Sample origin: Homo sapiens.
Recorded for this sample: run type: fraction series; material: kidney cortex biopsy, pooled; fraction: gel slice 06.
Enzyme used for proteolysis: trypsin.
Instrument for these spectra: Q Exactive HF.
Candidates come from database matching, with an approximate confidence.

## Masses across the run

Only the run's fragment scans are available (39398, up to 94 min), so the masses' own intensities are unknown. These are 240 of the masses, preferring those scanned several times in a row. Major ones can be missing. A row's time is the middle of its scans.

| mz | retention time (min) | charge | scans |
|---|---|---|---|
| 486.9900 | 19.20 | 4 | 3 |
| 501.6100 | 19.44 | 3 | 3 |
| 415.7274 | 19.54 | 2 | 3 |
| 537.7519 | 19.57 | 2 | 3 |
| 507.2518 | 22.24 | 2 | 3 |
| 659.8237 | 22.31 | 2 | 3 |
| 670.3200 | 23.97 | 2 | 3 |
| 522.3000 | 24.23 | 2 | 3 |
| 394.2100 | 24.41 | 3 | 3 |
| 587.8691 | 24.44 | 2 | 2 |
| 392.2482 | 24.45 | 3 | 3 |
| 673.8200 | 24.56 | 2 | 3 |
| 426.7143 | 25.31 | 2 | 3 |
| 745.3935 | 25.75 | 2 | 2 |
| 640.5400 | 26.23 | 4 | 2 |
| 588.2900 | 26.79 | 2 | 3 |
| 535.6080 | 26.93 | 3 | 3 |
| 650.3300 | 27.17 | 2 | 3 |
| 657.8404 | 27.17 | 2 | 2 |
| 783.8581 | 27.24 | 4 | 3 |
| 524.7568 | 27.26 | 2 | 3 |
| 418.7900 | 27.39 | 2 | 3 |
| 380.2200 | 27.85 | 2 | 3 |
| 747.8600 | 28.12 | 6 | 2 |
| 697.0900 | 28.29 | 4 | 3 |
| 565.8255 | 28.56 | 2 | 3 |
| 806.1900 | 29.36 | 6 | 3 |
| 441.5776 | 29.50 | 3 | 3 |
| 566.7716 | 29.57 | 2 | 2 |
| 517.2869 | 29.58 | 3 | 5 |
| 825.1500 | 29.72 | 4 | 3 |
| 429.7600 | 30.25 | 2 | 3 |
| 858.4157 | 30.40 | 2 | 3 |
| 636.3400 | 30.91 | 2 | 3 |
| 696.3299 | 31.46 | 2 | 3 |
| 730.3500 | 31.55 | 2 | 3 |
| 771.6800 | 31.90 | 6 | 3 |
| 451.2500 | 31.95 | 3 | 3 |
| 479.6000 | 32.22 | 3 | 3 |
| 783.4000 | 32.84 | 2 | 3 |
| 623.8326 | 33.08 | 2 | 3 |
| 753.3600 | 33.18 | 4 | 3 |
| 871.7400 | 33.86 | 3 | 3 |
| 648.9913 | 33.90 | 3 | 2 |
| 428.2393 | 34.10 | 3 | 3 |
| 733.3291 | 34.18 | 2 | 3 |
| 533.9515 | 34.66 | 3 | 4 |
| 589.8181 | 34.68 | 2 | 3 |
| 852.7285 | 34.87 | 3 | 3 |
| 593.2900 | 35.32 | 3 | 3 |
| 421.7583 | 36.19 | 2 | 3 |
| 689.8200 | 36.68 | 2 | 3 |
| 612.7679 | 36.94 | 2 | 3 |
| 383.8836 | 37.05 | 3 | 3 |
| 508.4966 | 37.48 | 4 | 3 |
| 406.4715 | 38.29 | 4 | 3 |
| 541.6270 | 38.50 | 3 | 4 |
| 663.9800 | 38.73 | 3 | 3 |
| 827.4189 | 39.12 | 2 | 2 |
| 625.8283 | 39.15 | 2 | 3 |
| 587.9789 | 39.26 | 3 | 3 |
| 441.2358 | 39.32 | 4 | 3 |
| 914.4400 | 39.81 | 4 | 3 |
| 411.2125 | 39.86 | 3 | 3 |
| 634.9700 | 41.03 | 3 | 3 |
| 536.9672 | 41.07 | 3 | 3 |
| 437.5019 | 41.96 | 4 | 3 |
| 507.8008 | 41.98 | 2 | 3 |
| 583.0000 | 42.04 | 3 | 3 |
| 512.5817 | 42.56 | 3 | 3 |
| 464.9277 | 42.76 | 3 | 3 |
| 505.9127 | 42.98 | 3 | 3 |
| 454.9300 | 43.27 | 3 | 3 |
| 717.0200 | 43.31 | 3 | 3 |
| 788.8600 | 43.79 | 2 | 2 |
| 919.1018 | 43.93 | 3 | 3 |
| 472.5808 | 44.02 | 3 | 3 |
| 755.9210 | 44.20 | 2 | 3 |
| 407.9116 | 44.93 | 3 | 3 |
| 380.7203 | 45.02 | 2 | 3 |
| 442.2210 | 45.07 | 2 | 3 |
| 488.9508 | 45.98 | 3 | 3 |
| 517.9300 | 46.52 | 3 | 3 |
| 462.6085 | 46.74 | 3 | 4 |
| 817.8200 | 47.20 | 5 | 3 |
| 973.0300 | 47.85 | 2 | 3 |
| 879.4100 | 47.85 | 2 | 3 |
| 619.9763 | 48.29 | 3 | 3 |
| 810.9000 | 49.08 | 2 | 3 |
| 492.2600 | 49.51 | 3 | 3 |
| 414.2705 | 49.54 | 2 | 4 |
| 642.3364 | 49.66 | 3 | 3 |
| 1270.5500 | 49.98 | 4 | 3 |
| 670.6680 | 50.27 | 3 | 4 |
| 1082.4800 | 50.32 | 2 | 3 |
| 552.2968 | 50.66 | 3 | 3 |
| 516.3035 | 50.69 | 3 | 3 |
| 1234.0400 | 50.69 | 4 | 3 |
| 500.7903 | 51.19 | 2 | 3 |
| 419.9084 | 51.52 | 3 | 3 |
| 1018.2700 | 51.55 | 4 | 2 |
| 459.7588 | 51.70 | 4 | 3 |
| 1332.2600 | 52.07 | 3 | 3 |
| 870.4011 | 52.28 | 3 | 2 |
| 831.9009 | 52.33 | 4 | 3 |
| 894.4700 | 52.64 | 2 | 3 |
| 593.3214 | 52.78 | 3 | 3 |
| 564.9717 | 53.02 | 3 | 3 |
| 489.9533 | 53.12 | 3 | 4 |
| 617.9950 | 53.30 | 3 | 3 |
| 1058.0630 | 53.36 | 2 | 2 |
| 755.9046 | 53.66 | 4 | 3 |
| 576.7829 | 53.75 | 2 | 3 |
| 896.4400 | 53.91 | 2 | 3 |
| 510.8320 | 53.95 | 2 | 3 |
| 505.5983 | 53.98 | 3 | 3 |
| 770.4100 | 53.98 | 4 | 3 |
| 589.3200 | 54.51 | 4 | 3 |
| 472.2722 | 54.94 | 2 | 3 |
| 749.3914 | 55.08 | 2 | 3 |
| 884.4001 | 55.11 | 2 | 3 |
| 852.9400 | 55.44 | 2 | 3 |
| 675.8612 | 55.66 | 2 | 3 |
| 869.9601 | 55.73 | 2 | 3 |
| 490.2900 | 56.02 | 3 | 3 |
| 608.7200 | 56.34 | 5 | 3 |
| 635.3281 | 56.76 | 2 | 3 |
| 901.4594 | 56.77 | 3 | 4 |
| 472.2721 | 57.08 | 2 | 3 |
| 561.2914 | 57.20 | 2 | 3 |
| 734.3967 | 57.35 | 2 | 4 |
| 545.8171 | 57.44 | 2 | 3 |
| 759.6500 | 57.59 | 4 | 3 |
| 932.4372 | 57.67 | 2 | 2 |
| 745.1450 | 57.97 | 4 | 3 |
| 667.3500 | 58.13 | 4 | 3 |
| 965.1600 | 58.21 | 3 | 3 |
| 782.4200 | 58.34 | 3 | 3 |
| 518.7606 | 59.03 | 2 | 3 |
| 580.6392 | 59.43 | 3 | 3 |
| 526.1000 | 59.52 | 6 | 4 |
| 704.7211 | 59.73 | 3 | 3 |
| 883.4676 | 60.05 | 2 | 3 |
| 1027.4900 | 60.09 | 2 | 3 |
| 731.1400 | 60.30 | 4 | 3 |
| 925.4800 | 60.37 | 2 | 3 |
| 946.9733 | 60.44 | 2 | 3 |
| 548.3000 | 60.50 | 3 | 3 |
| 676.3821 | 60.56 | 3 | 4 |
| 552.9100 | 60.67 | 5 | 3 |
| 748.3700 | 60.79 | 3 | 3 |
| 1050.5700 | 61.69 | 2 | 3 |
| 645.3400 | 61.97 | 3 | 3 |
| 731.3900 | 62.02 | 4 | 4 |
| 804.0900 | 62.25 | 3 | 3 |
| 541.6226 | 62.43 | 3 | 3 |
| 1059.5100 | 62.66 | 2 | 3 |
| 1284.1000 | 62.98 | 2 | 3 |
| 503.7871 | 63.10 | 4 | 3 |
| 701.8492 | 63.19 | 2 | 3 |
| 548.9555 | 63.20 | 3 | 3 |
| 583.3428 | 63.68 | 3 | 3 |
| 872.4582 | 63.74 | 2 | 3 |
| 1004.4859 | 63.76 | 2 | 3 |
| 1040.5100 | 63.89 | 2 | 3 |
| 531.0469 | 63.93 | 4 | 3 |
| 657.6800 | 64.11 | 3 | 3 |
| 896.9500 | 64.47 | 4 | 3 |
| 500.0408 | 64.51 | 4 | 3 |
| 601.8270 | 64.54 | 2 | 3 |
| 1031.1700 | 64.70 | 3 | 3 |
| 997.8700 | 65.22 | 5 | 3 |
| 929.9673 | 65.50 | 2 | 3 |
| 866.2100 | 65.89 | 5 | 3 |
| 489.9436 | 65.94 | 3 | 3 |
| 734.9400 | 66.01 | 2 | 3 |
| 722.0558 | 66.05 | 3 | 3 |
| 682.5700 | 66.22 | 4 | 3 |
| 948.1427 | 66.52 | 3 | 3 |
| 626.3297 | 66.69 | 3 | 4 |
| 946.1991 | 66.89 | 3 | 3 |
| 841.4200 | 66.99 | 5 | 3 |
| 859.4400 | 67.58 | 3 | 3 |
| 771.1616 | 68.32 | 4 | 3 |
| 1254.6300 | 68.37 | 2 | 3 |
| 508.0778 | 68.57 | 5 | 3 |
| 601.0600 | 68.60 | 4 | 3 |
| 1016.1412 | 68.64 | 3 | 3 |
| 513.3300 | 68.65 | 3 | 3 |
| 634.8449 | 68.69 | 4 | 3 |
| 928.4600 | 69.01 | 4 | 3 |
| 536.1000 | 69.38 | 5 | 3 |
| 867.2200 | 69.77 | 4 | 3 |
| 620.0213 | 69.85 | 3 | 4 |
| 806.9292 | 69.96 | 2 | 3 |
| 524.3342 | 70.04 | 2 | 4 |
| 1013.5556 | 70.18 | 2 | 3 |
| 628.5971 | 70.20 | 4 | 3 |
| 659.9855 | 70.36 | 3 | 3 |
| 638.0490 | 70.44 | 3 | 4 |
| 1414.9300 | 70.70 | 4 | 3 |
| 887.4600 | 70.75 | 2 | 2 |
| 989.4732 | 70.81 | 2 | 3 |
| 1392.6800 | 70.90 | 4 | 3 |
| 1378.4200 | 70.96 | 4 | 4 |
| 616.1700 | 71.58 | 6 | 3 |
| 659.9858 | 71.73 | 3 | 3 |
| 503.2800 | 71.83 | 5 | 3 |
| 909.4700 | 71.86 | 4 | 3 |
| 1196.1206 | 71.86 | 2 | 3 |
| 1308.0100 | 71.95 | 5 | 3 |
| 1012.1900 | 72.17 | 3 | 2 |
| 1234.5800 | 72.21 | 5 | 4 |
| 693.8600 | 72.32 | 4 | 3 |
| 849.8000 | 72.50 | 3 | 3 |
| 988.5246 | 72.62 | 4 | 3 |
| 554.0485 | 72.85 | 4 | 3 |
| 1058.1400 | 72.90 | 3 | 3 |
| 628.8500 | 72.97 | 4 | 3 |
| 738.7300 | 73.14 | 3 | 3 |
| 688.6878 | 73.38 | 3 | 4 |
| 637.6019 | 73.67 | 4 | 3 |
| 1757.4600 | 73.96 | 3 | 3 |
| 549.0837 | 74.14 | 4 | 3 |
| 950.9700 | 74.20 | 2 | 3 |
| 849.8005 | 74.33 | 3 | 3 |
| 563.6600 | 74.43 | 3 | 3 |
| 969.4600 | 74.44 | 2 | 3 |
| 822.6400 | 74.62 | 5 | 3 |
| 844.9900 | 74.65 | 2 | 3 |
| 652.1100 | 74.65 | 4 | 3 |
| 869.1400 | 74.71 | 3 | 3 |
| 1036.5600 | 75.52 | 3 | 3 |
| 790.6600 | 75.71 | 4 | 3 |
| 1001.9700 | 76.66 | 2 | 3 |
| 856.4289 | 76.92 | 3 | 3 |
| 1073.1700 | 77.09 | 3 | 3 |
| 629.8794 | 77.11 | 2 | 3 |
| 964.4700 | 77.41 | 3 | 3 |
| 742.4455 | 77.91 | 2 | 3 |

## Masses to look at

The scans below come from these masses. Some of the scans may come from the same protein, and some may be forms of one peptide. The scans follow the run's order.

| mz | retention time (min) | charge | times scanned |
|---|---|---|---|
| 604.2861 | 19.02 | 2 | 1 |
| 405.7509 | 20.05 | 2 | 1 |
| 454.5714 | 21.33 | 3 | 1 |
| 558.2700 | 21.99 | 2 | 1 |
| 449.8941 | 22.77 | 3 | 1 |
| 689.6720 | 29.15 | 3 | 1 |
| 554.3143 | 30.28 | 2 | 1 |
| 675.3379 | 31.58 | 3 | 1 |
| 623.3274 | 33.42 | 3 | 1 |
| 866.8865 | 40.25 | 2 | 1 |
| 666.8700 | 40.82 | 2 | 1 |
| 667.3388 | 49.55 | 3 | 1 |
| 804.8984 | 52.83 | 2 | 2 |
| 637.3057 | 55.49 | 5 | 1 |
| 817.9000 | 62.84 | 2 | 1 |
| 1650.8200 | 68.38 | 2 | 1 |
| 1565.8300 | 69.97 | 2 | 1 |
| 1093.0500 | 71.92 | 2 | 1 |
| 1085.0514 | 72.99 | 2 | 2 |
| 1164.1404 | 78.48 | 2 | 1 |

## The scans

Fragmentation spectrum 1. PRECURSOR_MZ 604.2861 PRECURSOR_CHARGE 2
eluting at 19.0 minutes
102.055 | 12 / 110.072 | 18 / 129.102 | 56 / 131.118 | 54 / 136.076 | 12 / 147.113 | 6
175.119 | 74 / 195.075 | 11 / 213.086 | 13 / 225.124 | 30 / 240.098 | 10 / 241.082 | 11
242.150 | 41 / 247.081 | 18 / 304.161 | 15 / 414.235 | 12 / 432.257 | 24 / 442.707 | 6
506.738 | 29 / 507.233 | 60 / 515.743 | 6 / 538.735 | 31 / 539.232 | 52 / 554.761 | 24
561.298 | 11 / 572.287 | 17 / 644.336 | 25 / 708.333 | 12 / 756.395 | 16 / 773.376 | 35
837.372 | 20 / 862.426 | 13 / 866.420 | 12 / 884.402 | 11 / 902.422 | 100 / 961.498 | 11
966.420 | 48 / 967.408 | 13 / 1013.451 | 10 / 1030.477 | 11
Fragment annotation:
175.119: y1
304.161: y2
432.257: y3
561.298: y4
708.333: y5
837.372: y6
966.420: y7
242.150: b2
644.336: y5-CH4SO
773.376: y6-CH4SO
902.422: y7-CH4SO
1030.477: y8-CH4SO
538.735: y8-H2O++
539.232: y8-NH3++
225.124: b2-NH3
572.287: prec-CH4SO++
102.055: E immonium
Best match: IQEEM(+15.99)EKER (0.99)

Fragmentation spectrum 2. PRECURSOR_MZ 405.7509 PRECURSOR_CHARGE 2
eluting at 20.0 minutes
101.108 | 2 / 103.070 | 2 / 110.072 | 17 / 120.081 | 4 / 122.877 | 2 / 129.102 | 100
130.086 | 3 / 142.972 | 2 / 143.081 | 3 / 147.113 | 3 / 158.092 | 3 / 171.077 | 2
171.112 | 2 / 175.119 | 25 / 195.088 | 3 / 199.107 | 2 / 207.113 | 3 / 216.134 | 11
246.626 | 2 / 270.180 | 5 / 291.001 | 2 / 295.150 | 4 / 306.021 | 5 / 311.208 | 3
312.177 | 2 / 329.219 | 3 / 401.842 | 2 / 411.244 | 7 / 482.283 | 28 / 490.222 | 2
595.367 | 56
Fragment annotation:
175.119: y1
312.177: y2
411.244: y3
482.283: y4
595.367: y5
216.134: b2
329.219: b3
158.092: y1-NH3
295.150: y2-NH3
199.107: b2-NH3
311.208: b3-H2O
171.112: internal-AV
101.108: K immonium
110.072: H immonium
Best match: SKLAVHR (0.99)

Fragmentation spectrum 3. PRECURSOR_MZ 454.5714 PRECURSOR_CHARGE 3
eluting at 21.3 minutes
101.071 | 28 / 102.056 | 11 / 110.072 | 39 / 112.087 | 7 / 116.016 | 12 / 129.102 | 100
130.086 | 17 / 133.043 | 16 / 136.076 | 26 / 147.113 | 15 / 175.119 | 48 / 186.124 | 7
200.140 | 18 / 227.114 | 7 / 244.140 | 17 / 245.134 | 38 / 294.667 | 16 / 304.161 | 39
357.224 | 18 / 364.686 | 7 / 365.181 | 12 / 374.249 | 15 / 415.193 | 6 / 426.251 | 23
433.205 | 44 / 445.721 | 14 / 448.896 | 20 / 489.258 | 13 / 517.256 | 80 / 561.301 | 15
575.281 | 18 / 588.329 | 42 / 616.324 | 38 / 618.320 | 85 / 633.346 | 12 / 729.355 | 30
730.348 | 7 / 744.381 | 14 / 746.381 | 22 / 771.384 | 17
Fragment annotation:
175.119: y1
304.161: y2
433.205: y3
561.301: y4
618.320: y5
746.381: y6
244.140: b2
357.224: b3
517.256: b4
616.324: b5
744.381: b6
415.193: y3-H2O
729.355: y6-NH3
364.686: y6-H2O++
365.181: y6-NH3++
227.114: b2-NH3
489.258: a4
588.329: a5
448.896: prec-NH3+++
186.124: internal-GK
101.071: Q immonium
102.056: E immonium
112.087: R-NH3 immonium
133.043: C(cam) immonium
Best match: SRIC(+57.02)VQGKEER (0.99)

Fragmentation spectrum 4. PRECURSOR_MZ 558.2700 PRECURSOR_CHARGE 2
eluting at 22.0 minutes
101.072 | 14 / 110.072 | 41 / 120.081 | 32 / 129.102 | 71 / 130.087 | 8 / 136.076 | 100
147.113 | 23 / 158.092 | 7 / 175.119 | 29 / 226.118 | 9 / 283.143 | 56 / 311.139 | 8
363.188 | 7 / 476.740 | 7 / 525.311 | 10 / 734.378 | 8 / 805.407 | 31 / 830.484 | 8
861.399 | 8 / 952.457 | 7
Fragment annotation:
147.113: y1
363.188: y3
805.407: y7
476.740: y8++
311.139: b2
129.102: y1-H2O
130.087: y1-NH3
283.143: a2
120.081: F immonium
136.076: Y immonium
Best match: YFANKETDK (0.99)

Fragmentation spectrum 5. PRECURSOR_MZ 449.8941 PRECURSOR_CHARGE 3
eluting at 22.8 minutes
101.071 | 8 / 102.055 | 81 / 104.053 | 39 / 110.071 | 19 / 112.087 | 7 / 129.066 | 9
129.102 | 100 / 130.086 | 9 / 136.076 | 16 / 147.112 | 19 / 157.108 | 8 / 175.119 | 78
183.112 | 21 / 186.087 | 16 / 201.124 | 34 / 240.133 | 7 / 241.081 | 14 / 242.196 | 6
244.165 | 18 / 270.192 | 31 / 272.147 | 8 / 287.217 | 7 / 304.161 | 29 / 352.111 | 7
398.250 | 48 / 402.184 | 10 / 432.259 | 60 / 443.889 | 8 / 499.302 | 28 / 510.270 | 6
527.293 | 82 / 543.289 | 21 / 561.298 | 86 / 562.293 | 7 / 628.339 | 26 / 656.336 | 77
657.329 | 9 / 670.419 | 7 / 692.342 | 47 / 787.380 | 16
Relative to scan 1, the neutral mass is about 140.10 Da heavier. Shared peaks include scan 1's y1, y2, y3 and y4.
Fragment annotation:
175.119: y1
304.161: y2
432.259: y3
561.298: y4
692.342: y5
270.192: b2
398.250: b3
527.293: b4
656.336: b5
787.380: b6
157.108: y1-H2O
543.289: y4-H2O
272.147: y4-H2O++
510.270: b4-NH3
242.196: a2
499.302: a4
628.339: a5
443.889: prec-H2O+++
101.071: Q immonium
102.055: E immonium
104.053: M immonium
112.087: R-NH3 immonium
Best match: RIQEEMEKER (0.99)

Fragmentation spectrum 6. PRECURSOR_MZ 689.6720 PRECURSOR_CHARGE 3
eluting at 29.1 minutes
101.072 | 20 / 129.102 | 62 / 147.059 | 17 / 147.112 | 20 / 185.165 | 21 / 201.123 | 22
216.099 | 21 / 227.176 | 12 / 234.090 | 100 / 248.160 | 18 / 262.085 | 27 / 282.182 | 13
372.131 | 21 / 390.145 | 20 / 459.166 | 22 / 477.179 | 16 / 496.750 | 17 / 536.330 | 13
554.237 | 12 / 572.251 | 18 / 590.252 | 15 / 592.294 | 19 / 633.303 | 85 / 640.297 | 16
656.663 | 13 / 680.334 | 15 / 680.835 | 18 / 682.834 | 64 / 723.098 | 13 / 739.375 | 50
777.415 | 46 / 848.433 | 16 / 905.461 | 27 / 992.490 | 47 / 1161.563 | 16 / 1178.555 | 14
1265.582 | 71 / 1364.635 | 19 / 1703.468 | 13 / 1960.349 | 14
Fragment annotation:
147.112: y1
248.160: y2
592.294: y5
777.415: y7
848.433: y8
905.461: y9
992.490: y10
496.750: y10++
1178.555: y12
1265.582: y13
633.303: y13++
682.834: y14++
739.375: y15++
262.085: b2
390.145: b3
477.179: b4
590.252: b5
129.102: y1-H2O
372.131: b3-H2O
459.166: b4-H2O
572.251: b5-H2O
147.059: a1
234.090: a2
201.123: internal-SI
216.099: internal-SQ
227.176: internal-II
101.072: Q immonium
Best match: (+43.01)-MSQSIIVSGESGAGKTENTK (0.85) or anything else (0.15)

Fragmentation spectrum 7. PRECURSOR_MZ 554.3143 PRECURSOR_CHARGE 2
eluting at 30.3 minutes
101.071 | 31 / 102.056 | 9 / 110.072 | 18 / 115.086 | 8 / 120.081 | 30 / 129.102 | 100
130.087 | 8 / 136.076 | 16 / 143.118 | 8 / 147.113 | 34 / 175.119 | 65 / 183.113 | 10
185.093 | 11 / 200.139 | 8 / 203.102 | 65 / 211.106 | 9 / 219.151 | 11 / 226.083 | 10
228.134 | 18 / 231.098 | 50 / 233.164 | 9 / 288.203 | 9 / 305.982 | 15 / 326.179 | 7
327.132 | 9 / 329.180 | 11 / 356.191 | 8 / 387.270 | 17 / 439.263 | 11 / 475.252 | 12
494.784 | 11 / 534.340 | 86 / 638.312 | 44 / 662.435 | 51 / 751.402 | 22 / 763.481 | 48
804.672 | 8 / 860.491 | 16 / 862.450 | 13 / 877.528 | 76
Fragment annotation:
175.119: y1
288.203: y2
387.270: y3
534.340: y4
662.435: y5
763.481: y6
877.528: y7
439.263: y7++
231.098: b2
860.491: y7-NH3
494.784: y8-H2O++
327.132: b3-H2O
203.102: a2
102.056: E immonium
120.081: F immonium
Best match: TENTKFVLR (0.99)
Looks chimeric with: INQLYEQAK (2+, m/z 553.80): y1 147.113, b2 228.134, b3 356.191, y4 475.252, y5 638.312, y6 751.402

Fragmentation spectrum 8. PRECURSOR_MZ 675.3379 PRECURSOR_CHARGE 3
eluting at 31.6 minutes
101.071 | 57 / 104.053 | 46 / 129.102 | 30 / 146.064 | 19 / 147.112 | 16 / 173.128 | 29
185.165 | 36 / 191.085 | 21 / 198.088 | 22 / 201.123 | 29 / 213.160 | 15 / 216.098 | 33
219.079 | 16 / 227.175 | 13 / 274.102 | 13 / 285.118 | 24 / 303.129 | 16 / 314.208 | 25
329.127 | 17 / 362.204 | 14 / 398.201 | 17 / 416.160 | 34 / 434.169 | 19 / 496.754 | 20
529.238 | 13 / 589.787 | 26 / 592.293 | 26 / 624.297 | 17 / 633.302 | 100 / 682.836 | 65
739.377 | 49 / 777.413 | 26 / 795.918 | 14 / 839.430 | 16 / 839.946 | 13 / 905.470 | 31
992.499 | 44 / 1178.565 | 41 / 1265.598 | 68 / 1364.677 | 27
Relative to scan 6, the neutral mass is about 43.00 Da lighter. Recurring here: that scan's y9, y10, y10++, y12, y13, y13++, y14++ and y15++. Shifted by that mass: scan 6's b2 to 219.079, b4 to 434.169.
Fragment annotation:
147.112: y1
362.204: y3
592.293: y5
777.413: y7
905.470: y9
992.499: y10
496.754: y10++
1178.565: y12
589.787: y12++
1265.598: y13
633.302: y13++
1364.677: y14
682.836: y14++
739.377: y15++
795.918: y16++
839.430: y17++
219.079: b2
434.169: b4
129.102: y1-H2O
624.297: y13-H2O++
329.127: b3-H2O
416.160: b4-H2O
529.238: b5-H2O
191.085: a2
173.128: internal-SI-CO
185.165: internal-IV-CO
198.088: internal-SQ-H2O
201.123: internal-SI
213.160: internal-IV
216.098: internal-SQ
227.175: internal-II
274.102: internal-SGE
285.118: internal-SQS-H2O
303.129: internal-SQS
314.208: internal-SII
101.071: Q immonium
104.053: M immonium
Best match: MSQSIIVSGESGAGKTENTK (0.99)

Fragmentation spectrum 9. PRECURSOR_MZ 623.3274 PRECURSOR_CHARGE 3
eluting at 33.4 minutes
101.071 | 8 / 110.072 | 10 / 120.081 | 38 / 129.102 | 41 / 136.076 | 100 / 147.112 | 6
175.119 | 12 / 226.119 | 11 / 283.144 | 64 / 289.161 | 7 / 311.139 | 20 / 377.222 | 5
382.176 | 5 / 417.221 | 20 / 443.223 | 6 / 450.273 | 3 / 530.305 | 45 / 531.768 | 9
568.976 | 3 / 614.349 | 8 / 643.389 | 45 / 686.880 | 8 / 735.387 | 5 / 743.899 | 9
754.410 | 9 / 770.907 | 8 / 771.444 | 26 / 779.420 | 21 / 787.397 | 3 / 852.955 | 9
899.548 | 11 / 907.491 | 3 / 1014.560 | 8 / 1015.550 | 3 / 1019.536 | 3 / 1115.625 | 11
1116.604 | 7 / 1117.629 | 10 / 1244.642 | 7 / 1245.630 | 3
Relative to scan 4, this peptide measures about 752.43 Da heavier. The peaks in common include that scan's b2. Shifted by that mass, divided by the ion's charge: scan 4's y1 to 899.548 (y7 here), y3 to 1115.625 (y9 here), y8++ to 852.955 (y14++ here).
Fragment annotation:
175.119: y1
289.161: y2
417.221: y3
530.305: y4
643.389: y5
771.444: y6
899.548: y7
450.273: y7++
1014.560: y8
1115.625: y9
1244.642: y10
686.880: y11++
743.899: y12++
779.420: y13++
852.955: y14++
311.139: b2
382.176: b3
754.410: y6-NH3
735.387: y12-NH3++
770.907: y13-NH3++
283.144: a2
443.223: internal-ANKE
101.071: Q immonium
120.081: F immonium
136.076: Y immonium
Best match: YFANKETDKQILQNR (0.99)

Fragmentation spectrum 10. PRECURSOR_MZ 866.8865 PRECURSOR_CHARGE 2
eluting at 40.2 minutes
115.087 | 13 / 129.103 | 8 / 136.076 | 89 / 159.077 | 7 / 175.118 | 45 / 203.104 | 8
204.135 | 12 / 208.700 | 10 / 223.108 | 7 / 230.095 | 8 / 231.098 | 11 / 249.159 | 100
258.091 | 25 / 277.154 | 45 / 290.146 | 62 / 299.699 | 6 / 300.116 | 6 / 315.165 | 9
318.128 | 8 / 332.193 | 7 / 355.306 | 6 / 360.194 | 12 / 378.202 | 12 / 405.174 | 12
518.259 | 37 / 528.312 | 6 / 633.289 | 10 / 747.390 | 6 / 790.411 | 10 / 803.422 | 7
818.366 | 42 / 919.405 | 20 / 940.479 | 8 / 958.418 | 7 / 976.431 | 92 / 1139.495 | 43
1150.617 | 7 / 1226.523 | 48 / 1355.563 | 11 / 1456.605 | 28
Fragment annotation:
175.118: y1
290.146: y2
405.174: y3
518.259: y4
633.289: y5
818.366: y7
919.405: y8
976.431: y9
1139.495: y10
1226.523: y11
1355.563: y12
1456.605: y13
277.154: b2
378.202: b3
958.418: y9-H2O
360.194: b3-H2O
249.159: a2
159.077: internal-GT
203.104: internal-TE-CO
231.098: internal-TE
300.116: internal-TES-H2O
318.128: internal-TES
136.076: Y immonium
Best match: YLTESYGTGQDIDDR (0.99)

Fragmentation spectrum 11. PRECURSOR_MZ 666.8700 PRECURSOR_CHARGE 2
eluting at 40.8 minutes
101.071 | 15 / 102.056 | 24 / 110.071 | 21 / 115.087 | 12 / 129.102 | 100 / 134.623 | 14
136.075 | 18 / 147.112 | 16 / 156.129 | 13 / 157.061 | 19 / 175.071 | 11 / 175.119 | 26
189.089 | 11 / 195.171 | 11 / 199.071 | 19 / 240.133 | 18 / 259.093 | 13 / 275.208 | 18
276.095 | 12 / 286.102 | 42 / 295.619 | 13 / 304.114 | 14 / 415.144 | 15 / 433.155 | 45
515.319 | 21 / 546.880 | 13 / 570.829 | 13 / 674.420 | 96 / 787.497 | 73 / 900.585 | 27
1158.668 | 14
Fragment annotation:
147.112: y1
275.208: y2
674.420: y6
787.497: y7
900.585: y8
515.319: y9++
1158.668: y10
175.071: b2
304.114: b3
433.155: b4
129.102: y1-H2O
570.829: y10-H2O++
157.061: b2-H2O
286.102: b3-H2O
415.144: b4-H2O
259.093: internal-EE
101.071: Q immonium
102.056: E immonium
Best match: SSEELLSALQKK (0.99)

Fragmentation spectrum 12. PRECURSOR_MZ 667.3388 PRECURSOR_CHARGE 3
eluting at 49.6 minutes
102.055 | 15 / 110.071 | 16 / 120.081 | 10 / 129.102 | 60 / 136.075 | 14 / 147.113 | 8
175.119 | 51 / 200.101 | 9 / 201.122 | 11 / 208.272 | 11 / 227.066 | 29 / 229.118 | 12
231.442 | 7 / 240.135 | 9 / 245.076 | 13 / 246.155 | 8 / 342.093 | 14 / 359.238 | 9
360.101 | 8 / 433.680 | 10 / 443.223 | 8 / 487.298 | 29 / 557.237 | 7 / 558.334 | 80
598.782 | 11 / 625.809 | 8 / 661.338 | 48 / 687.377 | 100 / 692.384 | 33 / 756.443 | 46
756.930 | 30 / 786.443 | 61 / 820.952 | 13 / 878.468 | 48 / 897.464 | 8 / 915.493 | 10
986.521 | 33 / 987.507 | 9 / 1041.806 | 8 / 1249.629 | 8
Fragment annotation:
175.119: y1
246.155: y2
359.238: y3
487.298: y4
558.334: y5
687.377: y6
786.443: y7
915.493: y8
986.521: y9
692.384: y12++
756.443: y13++
820.952: y14++
878.468: y15++
245.076: b2
360.101: b3
897.464: y8-H2O
227.066: b2-H2O
342.093: b3-H2O
598.782: b10-H2O++
102.055: a1
661.338: prec-H2O+++
200.101: internal-QA
201.122: internal-EV-CO
229.118: internal-EV
Best match: EDDEKRIQAEVEAQLAR (0.99)

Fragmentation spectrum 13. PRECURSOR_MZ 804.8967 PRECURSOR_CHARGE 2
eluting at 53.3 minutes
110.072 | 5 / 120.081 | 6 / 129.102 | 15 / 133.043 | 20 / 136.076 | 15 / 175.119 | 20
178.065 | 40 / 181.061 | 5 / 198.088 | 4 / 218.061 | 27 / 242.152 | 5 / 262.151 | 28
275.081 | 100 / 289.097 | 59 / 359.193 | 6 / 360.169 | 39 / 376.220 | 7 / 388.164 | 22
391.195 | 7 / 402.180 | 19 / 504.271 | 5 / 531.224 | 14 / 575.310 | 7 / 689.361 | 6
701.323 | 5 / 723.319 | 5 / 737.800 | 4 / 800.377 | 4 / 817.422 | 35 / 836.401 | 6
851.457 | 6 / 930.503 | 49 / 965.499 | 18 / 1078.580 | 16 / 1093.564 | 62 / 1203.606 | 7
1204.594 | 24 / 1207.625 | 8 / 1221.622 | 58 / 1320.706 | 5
Fragment annotation:
175.119: y1
262.151: y2
391.195: y3
504.271: y4
575.310: y5
689.361: y6
817.422: y7
930.503: y8
1093.564: y9
1221.622: y10
218.061: b2
275.081: b3
388.164: b4
800.377: y7-NH3
1203.606: y10-H2O
1204.594: y10-NH3
133.043: a1
360.169: a4
242.152: internal-IQ
136.076: Y immonium
Best match: C(+57.02)GGIQYLQNAIESR (0.99)

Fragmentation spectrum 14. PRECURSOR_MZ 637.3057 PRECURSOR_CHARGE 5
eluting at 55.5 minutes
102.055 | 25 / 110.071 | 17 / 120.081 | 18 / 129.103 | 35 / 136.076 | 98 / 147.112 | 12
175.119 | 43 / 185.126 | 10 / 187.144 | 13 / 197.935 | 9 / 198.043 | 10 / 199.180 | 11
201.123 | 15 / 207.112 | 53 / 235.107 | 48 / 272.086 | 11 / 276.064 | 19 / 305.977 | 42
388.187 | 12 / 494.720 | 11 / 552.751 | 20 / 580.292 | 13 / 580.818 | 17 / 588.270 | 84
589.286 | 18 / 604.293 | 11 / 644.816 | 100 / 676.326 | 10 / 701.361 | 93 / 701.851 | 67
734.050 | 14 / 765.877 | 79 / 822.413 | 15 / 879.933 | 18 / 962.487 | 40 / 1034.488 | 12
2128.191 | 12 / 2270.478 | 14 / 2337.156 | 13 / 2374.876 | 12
Fragment annotation:
175.119: y1
552.751: y8++
588.270: y9++
644.816: y10++
701.361: y11++
765.877: y12++
822.413: y13++
879.933: y14++
235.107: b2
962.487: b8
589.286: b10++
580.292: b10-H2O++
207.112: a2
185.126: internal-LA
276.064: internal-C(+57.02)D
102.055: E immonium
110.071: H immonium
120.081: F immonium
136.076: Y immonium
Best match: YAELRDTINTSC(+57.02)DIELLAAC(+57.02)REEFHR (0.90)

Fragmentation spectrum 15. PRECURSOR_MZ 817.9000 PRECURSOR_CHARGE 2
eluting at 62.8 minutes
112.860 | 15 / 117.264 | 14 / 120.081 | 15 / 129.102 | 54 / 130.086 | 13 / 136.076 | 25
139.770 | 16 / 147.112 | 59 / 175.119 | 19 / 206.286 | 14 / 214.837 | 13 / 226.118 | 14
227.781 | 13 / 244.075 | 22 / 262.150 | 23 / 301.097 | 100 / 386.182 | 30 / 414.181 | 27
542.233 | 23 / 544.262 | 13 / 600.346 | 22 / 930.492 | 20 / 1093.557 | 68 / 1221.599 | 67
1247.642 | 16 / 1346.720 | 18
Compared with scan 13, this peptide measures about 26.01 Da heavier. Shared peaks include scan 13's y1, y2, y8, y9 and y10. Moved by the same mass: that scan's b2 to 244.075, b4 to 414.181.
Fragment annotation:
175.119: y1
262.150: y2
930.492: y8
1093.557: y9
1221.599: y10
244.075: b2
301.097: b3
414.181: b4
542.233: b5
386.182: a4
136.076: Y immonium
Best match: (+26.02)-C(+57.02)GGIQYLQNAIESR (0.85) or anything else (0.15)

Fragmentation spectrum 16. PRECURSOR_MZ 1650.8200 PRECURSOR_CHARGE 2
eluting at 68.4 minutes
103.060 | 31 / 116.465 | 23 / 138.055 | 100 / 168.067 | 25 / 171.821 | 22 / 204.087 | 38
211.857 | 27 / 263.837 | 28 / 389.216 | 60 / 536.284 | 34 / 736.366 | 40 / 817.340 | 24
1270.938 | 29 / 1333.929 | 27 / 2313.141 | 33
Fragment annotation:
389.216: y4
536.284: y5
736.366: y7
Best match: YLTESYGTGQDIDDRIVEANPLLEAFGNAK selected as M+1 (0.55) or anything else (0.45)

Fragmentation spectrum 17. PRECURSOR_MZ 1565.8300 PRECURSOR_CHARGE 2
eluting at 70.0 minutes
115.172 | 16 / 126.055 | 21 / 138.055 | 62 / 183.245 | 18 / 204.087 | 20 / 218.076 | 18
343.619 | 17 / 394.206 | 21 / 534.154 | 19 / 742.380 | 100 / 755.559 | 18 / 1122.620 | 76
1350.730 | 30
Fragment annotation:
742.380: y7
1122.620: y11
1350.730: y13
Best match: GPGQVPTATSALSLELQEVEPLGLPQASPSR selected as M+1 (0.55) or anything else (0.45)

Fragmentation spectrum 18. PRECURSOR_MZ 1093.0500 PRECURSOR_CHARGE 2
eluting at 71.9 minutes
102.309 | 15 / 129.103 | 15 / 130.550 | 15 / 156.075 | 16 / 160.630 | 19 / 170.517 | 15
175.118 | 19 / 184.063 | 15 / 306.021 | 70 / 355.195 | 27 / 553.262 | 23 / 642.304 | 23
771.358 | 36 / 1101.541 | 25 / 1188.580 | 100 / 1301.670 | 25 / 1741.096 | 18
Fragment annotation:
175.118: y1
1101.541: y10
1188.580: y11
1301.670: y12
355.195: b3
642.304: b6
771.358: b7
553.262: b5-H2O
Best match: (+42.01)-IAQSEAELISDEAQADLALR (0.40) or anything else (0.60)

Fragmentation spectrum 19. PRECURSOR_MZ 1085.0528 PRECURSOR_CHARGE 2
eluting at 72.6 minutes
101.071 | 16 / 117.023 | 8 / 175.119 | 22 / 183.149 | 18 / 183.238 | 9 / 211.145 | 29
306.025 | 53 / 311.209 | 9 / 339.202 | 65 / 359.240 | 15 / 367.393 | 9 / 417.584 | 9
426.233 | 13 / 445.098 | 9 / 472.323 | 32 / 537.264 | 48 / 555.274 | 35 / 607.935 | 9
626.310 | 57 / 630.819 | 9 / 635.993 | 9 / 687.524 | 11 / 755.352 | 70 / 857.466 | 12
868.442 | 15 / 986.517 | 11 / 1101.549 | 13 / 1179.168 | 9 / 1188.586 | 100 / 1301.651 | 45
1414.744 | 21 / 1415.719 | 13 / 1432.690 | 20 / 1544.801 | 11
Fragment annotation:
175.119: y1
359.240: y3
472.323: y4
986.517: y9
1101.549: y10
1188.586: y11
1301.651: y12
1414.744: y13
211.145: b2
339.202: b3
426.233: b4
555.274: b5
626.310: b6
755.352: b7
868.442: b8
537.264: b5-H2O
183.149: a2
311.209: a3
101.071: Q immonium
Best match: (+26.02)-IAQSEAELISDEAQADLALR (0.90)

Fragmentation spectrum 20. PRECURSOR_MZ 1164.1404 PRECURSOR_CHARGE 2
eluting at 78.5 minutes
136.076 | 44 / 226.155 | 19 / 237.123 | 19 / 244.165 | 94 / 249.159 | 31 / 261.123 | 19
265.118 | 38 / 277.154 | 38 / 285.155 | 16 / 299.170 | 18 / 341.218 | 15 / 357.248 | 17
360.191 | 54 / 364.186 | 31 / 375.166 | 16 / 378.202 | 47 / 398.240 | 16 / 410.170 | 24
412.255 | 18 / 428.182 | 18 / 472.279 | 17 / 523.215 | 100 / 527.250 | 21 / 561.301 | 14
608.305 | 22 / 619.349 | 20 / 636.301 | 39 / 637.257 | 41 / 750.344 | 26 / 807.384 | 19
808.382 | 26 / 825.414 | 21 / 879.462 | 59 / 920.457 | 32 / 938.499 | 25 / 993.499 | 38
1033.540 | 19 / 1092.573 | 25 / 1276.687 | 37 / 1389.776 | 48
Fragment annotation:
244.165: y2
357.248: y3
472.279: y4
619.349: y5
879.462: y7
993.499: y8
1092.573: y9
1276.687: y11
1389.776: y12
277.154: b2
378.202: b3
825.414: b7
938.499: b8
226.155: y2-H2O
360.191: b3-H2O
808.382: b7-NH3
249.159: a2
237.123: internal-YT-CO
261.123: internal-PY
265.118: internal-YT
285.155: internal-VAN
299.170: internal-ANI
341.218: internal-NIL
364.186: internal-TYV
375.166: internal-NPY
398.240: internal-VANI
410.170: internal-YTY-H2O
412.255: internal-ANIL
428.182: internal-YTY
523.215: internal-PYFD
527.250: internal-YTYV
636.301: internal-PYFDI
136.076: Y immonium
Best match: IYTYVANILIAVNPYFDIPK (0.99)

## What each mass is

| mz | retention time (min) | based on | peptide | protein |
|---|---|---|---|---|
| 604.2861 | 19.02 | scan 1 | IQEEM(+15.99)EKER | MYO6 |
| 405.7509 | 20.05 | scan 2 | SKLAVHR | MYO6 |
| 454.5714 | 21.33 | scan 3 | SRIC(+57.02)VQGKEER | MYO6 |
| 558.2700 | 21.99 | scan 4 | YFANKETDK | MYO6 |
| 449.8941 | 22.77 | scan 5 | RIQEEMEKER | MYO6 |
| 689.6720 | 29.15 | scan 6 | (+43.01)-MSQSIIVSGESGAGKTENTK | MYO6 |
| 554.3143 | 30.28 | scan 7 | TENTKFVLR | MYO6 |
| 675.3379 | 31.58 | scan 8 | MSQSIIVSGESGAGKTENTK | MYO6 |
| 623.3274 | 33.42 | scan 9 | YFANKETDKQILQNR | MYO6 |
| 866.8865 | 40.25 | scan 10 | YLTESYGTGQDIDDR | MYO6 |
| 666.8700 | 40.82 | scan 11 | SSEELLSALQKK | MYO6 |
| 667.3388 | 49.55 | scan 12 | EDDEKRIQAEVEAQLAR | MYO6 |
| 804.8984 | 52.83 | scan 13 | C(+57.02)GGIQYLQNAIESR | MYO6 |
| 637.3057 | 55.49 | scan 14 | YAELRDTINTSC(+57.02)DIELLAAC(+57.02)REEFHR | MYO6 |
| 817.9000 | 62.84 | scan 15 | (+26.02)-C(+57.02)GGIQYLQNAIESR | MYO6 |
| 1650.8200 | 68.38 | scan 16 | YLTESYGTGQDIDDRIVEANPLLEAFGNAK selected as M+1 (uncertain) | MYO6, if the peptide is right |
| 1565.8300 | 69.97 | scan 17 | GPGQVPTATSALSLELQEVEPLGLPQASPSR selected as M+1 (uncertain) | EDC4, if the peptide is right |
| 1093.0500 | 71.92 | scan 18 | (+42.01)-IAQSEAELISDEAQADLALR (only a guess) | MYO6, if the peptide is right |
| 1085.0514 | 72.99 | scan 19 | (+26.02)-IAQSEAELISDEAQADLALR | MYO6 |
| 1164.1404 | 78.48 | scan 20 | IYTYVANILIAVNPYFDIPK | MYO6 |

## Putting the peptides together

- Scans 1, 2, 3, 4, 5, 6, 7, 8, 9, 10, 11, 12, 13, 14, 15, 19 and 20: 15 peptides of Unconventional myosin-VI (MYO6, Q9UM54). These scans cover residues 86-105, 143-181, 233-243, 281-295, 563-569, 905-916, 928-937, 975-991, 1016-1035, 1091-1116 and 1265-1278 of its 1294 residues. Scans 16 and 18 may belong here too.